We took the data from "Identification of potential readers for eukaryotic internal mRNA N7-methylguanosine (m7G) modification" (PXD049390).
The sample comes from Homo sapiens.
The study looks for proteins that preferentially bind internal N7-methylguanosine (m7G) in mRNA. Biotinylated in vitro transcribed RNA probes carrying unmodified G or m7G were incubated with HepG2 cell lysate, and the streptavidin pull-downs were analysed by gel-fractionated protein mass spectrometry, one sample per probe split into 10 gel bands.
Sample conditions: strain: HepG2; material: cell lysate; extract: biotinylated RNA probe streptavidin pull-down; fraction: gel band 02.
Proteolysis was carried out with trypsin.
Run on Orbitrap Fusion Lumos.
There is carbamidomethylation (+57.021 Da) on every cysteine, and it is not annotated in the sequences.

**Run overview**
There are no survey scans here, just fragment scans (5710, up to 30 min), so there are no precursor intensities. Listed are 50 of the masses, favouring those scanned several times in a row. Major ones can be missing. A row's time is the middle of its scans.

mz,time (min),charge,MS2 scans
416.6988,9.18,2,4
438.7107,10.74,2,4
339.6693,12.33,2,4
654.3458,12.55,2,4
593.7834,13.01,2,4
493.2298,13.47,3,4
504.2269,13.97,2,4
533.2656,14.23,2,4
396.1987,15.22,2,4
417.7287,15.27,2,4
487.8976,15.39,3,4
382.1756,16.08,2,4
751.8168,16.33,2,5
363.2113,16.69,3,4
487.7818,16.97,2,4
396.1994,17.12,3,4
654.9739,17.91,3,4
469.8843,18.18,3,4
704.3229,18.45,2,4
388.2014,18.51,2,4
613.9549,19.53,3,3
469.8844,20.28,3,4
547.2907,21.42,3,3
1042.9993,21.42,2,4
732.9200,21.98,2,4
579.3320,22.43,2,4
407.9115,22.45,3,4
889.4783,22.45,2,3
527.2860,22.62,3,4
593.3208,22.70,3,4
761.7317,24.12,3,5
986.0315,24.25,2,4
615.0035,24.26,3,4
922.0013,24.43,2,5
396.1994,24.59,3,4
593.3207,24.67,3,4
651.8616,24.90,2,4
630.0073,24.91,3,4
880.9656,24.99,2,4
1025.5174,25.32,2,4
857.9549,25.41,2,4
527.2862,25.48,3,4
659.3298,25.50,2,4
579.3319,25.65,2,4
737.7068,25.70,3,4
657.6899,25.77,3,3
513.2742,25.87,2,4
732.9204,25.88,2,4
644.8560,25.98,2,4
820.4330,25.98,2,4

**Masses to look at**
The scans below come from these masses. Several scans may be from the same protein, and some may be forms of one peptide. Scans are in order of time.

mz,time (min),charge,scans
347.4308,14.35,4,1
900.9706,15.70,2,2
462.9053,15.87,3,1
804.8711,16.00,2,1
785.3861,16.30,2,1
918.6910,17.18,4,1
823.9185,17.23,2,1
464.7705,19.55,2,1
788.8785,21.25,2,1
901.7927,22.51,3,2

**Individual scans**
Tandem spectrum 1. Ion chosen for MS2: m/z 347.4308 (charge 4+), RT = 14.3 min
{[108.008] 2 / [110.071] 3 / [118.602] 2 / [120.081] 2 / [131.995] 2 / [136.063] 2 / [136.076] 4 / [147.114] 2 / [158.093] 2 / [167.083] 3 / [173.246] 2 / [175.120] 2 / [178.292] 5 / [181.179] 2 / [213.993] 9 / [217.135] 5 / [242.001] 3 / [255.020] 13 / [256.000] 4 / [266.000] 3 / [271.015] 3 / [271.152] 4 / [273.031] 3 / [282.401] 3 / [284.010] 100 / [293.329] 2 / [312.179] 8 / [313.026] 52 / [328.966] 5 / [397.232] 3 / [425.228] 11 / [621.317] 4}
Ion assignments:
175.120,y1 +R
312.179,y2 +H
621.317,y5 +PPD
271.152,b3 +RGG
425.228,b5 +PG
158.093,y1-NH3
397.232,a5
110.071,imm. H
120.081,imm. F
Leading candidate: RGGPGPPFPPDHR
Probability correct: 0.90
Runners-up: none in contention

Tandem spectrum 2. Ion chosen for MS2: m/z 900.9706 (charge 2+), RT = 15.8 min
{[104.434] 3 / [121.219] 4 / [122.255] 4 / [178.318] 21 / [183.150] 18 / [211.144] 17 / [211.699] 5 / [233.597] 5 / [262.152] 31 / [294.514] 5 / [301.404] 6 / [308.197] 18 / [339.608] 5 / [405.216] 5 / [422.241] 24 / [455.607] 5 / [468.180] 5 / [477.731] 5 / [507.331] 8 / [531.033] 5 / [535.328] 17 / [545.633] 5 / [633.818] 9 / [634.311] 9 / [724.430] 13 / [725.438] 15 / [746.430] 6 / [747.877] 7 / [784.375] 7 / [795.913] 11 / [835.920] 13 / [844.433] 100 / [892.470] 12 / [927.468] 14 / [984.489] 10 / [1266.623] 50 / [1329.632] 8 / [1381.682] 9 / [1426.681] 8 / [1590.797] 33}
Ion assignments:
262.152,y2 +SR
927.468,y9
984.489,y10 +G
1266.623,y13 +PGQ
633.818,y13++
1590.797,y16 +PLN
795.913,y16++
844.433,y17++ +P
211.144,b2 +IP
308.197,b3 +P
535.328,b5 +LN
835.920,y17-NH3++
183.150,a2
507.331,a5
892.470,precursor-NH3++
422.241,internal PPLN
Leading candidate: IPPLNPGQGPGPNKGDSR
Probability correct: 0.90
Runners-up: none in contention

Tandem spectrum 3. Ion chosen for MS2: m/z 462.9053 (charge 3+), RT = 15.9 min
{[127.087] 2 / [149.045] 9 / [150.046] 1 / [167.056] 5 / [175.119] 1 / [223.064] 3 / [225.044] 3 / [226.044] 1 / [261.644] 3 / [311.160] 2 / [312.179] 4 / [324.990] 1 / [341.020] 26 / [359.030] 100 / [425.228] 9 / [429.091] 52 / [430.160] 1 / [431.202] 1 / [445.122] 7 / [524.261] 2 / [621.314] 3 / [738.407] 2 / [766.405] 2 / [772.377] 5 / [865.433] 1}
The same neutral mass as scan 1, at another charge, but 2 min later. Recurring here: scan 1's b5, y1, y2 and y5.
Ion assignments:
175.119,y1 +R
312.179,y2 +H
524.261,y4 +PD
621.314,y5 +P
311.160,y5++
865.433,y7 +PF
425.228,b5
261.644,b6++ +P
766.405,b8 +PF
738.407,a8
Leading candidate: RGGPGPPFPPDHR
Probability correct: 0.90
Runners-up: none in contention

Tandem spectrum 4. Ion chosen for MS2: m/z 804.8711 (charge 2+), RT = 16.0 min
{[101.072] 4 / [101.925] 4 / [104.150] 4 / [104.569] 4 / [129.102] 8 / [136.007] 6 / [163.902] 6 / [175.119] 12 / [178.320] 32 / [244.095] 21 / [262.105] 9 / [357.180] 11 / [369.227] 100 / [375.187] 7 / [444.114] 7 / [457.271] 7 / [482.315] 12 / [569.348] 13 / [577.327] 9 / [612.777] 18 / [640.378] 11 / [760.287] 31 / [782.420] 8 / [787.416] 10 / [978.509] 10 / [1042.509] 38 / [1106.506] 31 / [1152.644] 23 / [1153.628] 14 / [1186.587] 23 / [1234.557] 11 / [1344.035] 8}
Ion assignments:
175.119,y1 +R
369.227,y3 +PP
482.315,y4 +L
569.348,y5 +S
640.378,y6 +A
787.416,y7 +M(ox)
1106.506,y10 +GM(ox)D
1234.557,y11 +Q
262.105,b3 +SSS
375.187,b4 +L
1042.509,y10-CH4SO
244.095,b3-H2O
357.180,b4-H2O
101.072,imm. Q
Leading candidate: SSSLQGM(ox)DM(ox)ASLPPR
Probability correct: 0.99
Runners-up: none in contention

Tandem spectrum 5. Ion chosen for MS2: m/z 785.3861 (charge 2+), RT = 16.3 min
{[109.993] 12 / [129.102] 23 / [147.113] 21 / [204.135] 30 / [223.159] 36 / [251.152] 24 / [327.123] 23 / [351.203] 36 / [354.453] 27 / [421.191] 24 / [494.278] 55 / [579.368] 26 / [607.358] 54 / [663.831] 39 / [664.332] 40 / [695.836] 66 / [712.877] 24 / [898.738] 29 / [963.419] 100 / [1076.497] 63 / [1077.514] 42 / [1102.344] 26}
Ion assignments:
147.113,y1 +K
204.135,y2 +G
351.203,y3 +F
963.419,y9
1076.497,y10 +I
663.831,y12++ +HL
494.278,b4
607.358,b5 +I
129.102,y1-H2O
251.152,internal HL
664.332,y12++ isotope
Leading candidate: KDHLIGPNDNDFGK
Probability correct: 0.90
Runners-up: none in contention

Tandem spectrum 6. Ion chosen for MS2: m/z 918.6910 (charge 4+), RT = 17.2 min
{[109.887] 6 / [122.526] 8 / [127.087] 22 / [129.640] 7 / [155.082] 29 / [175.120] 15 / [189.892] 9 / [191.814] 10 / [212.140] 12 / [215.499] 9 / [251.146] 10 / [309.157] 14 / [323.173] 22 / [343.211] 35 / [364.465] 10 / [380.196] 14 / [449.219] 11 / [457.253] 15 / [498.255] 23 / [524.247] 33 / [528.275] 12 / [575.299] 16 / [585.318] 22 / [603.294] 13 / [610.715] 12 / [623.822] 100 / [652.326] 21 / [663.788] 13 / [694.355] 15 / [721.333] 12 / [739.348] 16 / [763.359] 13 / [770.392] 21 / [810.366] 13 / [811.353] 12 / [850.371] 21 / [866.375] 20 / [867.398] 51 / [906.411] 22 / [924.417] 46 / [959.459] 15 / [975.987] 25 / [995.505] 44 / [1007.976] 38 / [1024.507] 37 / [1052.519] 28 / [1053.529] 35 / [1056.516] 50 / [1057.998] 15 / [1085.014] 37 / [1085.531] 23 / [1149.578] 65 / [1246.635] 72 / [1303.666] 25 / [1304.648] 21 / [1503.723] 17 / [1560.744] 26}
Ion assignments:
175.120,y1 +R
343.211,y3 +PA
457.253,y4 +N
585.318,y5 +Q
770.392,y7 +GQ
995.505,y9 +PQ
498.255,y9++
1052.519,y10 +G
1149.578,y11 +P
575.299,y11++
1246.635,y12 +P
623.822,y12++
1303.666,y13 +G
652.326,y13++
959.459,y19++
1007.976,y20++ +P
1056.516,y21++ +P
1085.014,y22++ +G
155.082,b2 +GP
309.157,b4 +PG
524.247,b6 +SQ
739.348,b8 +SQ
867.398,b9 +Q
924.417,b10 +G
1503.723,b16
1560.744,b17 +G
975.987,y20-CH4SO++
1024.507,y21-CH4SO++
721.333,b8-H2O
850.371,b9-NH3
906.411,b10-H2O
127.087,a2
323.173,internal PPQ
380.196,internal QGPP
1053.529,y10 isotope
Leading candidate: GPPGSQSQQGPPQGSLGPPPQGGM(ox)QGPPGPQGQQNPAR
Probability correct: 0.99
Runners-up: none in contention

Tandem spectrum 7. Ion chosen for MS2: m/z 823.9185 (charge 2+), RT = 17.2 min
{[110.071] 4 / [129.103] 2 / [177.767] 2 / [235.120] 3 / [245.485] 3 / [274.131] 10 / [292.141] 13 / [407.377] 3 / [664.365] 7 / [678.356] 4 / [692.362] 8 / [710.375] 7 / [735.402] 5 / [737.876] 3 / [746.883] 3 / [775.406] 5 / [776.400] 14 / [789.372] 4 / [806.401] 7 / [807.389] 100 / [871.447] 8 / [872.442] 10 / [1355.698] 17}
Ion assignments:
776.400,y6
1355.698,y12
678.356,y12++
746.883,y13++ +H
292.141,b3 +GPH
871.447,b9
129.103,y1-H2O
737.876,y13-H2O++
274.131,b3-H2O
110.071,imm. H
Leading candidate: GPHPSQGPIPFQQQ(deam)K
Probability correct: 0.20
Runners-up: GPHPSQGPIPFQ(deam)QQK (prob. 0.20); GPHPSQGPIPFQQ(deam)QK (prob. 0.20); another sequence or form (prob. 0.40)

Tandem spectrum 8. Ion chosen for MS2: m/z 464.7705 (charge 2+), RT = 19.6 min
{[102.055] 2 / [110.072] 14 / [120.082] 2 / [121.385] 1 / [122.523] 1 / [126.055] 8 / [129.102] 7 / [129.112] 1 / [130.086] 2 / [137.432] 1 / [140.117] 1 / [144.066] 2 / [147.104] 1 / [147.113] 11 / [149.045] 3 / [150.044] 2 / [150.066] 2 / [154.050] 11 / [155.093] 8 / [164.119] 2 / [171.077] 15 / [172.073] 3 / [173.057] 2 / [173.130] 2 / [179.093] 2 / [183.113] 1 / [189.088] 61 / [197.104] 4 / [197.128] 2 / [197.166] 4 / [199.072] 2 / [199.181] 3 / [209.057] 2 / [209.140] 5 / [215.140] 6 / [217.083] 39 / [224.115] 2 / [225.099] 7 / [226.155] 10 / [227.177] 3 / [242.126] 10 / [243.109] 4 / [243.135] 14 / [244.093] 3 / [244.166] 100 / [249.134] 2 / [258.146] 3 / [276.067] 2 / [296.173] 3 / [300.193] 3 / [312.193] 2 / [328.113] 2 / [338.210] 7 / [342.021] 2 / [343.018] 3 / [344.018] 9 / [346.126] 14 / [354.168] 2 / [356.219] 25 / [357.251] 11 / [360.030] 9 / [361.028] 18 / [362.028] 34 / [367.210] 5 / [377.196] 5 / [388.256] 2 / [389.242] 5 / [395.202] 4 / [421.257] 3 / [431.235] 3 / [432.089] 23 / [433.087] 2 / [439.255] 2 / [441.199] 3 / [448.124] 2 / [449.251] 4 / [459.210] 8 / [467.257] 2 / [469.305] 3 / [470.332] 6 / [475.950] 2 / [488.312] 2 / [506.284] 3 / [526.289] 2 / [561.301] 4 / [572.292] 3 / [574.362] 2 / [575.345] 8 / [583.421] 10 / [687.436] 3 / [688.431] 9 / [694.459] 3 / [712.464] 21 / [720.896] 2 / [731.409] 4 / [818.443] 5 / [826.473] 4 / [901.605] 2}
Ion assignments:
147.113,y1 +K
244.166,y2 +P
357.251,y3 +I
470.332,y4 +L
583.421,y5 +I
712.464,y6 +E
421.257,y7++ +E
217.083,b2 +SE
346.126,b3 +E
459.210,b4 +I
572.292,b5 +L
129.102,y1-H2O
130.086,y1-NH3
226.155,y2-H2O
199.072,b2-H2O
328.113,b3-H2O
441.199,b4-H2O
189.088,a2
199.181,internal IL-CO
215.140,internal EI-CO
227.177,internal IL
243.135,internal EI
338.210,internal EIL-H2O
356.219,internal EIL
469.305,internal EILI
102.055,imm. E
Leading candidate: SEEILIPK
Probability correct: 0.99
Runners-up: none in contention

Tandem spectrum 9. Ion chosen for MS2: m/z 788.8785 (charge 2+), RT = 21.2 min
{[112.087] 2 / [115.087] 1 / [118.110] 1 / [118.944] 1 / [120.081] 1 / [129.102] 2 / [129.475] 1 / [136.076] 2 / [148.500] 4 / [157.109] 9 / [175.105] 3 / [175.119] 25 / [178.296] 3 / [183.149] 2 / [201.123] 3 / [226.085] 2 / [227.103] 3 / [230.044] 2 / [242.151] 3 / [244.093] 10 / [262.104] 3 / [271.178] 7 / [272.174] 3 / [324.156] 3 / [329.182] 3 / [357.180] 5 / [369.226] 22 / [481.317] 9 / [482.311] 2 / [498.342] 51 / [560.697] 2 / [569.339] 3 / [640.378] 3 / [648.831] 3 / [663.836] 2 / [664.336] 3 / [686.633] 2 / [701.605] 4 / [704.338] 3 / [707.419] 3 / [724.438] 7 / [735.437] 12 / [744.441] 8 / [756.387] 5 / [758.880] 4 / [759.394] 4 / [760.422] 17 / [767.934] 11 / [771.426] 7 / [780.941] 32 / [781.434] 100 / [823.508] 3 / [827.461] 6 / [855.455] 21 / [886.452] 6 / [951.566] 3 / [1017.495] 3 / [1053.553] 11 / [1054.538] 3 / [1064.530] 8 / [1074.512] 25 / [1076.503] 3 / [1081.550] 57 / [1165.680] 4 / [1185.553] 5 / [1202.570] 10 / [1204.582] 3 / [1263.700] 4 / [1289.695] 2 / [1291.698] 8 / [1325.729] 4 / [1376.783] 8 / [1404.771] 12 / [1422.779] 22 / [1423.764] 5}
Compared with scan 4, this peptide measures about 31.99 Da lighter. Shared peaks include scan 4's b3, y1, y3, y4, y5 and y6. Moved by the same mass: scan 4's y10 to 1074.512, y11 to 1202.570.
Ion assignments:
175.119,y1 +R
272.174,y2 +P
369.226,y3 +P
482.311,y4 +L
569.339,y5 +S
640.378,y6 +A
771.426,y7 +M
886.452,y8 +D
1017.495,y9 +M
1074.512,y10 +G
1202.570,y11 +Q
262.104,b3 +SSS
157.109,y1-H2O
1185.553,y11-NH3
244.093,b3-H2O
357.180,b4-H2O
329.182,internal SLQ
112.087,imm. R-NH3
Leading candidate: SSSLQGMDMASLPPR
Probability correct: 0.99
Runners-up: none in contention

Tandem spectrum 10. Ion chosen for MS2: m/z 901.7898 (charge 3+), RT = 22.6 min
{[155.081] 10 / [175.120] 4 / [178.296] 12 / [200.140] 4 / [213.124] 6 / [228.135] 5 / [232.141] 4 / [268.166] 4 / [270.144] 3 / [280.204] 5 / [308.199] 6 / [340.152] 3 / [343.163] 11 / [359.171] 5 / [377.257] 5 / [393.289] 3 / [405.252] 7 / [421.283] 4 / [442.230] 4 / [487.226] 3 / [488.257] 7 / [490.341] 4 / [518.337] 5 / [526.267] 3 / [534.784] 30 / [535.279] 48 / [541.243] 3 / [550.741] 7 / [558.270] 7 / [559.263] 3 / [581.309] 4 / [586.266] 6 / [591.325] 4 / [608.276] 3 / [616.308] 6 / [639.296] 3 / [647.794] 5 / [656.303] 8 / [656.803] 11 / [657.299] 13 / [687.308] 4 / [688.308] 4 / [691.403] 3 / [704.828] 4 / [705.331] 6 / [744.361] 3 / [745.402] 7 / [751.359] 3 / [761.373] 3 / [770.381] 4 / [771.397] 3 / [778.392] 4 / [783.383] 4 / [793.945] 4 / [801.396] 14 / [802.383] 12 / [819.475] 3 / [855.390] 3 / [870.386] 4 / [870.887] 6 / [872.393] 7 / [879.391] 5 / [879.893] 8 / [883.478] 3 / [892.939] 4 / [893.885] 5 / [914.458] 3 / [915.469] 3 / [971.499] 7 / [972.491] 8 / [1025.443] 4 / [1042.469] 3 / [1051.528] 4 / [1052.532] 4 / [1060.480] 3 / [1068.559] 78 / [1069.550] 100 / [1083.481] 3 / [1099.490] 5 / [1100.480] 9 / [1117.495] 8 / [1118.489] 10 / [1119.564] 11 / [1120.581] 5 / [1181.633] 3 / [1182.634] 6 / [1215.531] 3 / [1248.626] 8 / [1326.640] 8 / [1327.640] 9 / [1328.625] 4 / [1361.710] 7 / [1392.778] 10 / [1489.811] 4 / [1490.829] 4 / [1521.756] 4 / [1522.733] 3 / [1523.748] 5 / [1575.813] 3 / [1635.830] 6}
Ion assignments:
175.120,y1 +R
232.141,y2 +G
488.257,y5 +GAQ
616.308,y6 +Q
802.383,y8 +GQ(deam)
915.469,y9 +L
972.491,y10 +G
1069.550,y11 +P
535.279,y11++
1182.634,y12 +I
1392.778,y14 +PL
1489.811,y15 +P
745.402,y15++
793.945,y16++ +P
558.270,b5
687.308,b6 +E
872.393,b8 +GQ
1060.480,b10 +ST
1117.495,b11 +G
1521.756,b15
1052.532,y11-NH3
971.499,y20-H2O++
541.243,b5-NH3
1042.469,b10-H2O
1099.490,b11-H2O
1100.480,b11-NH3
228.135,internal GLG
268.166,internal IPG
308.199,internal PPL
343.163,internal STGP
359.171,internal PFN
405.252,internal PPPL
421.283,internal PPLI
518.337,internal PPPLI
Leading candidate: APFNQEGQSTGPPPLIPGLGQ(deam)QGAQGR
Probability correct: 0.85
Runners-up: APFNQEGQSTGPPPLIPGLGQQ(deam)GAQGR (prob. 0.10)

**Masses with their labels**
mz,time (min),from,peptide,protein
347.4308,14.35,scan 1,RGGPGPPFPPDHR,WDR33
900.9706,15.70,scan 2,IPPLNPGQGPGPNKGDSR,WDR33
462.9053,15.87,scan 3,RGGPGPPFPPDHR,WDR33
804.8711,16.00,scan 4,SSSLQGM(ox)DM(ox)ASLPPR,WDR33
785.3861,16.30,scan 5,KDHLIGPNDNDFGK,ZC3H7A
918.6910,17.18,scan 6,GPPGSQSQQGPPQGSLGPPPQGGM(ox)QGPPGPQGQQNPAR,WDR33
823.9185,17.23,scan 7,GPHPSQGPIPFQQQ(deam)K (only a guess),"WDR33, if the peptide is right"
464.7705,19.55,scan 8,SEEILIPK,ZC3H7A
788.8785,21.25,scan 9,SSSLQGMDMASLPPR,WDR33
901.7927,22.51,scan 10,APFNQEGQSTGPPPLIPGLGQ(deam)QGAQGR (site uncertain),WDR33

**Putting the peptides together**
- Scans 1, 2, 3, 4, 6, 9 and 10: 5 peptides of pre-mRNA 3' end processing protein WDR33 (WDR33, Q9C0J8). These scans cover residues 854-891, 916-960, 1047-1059 and 1217-1231 of its 1336 residues. Scan 7 may belong here too.
- Scans 5 and 8: 2 peptides of Zinc finger CCCH domain-containing protein 7A (ZC3H7A, Q8IWR0). These scans cover residues 78-85 and 949-962 of its 971 residues.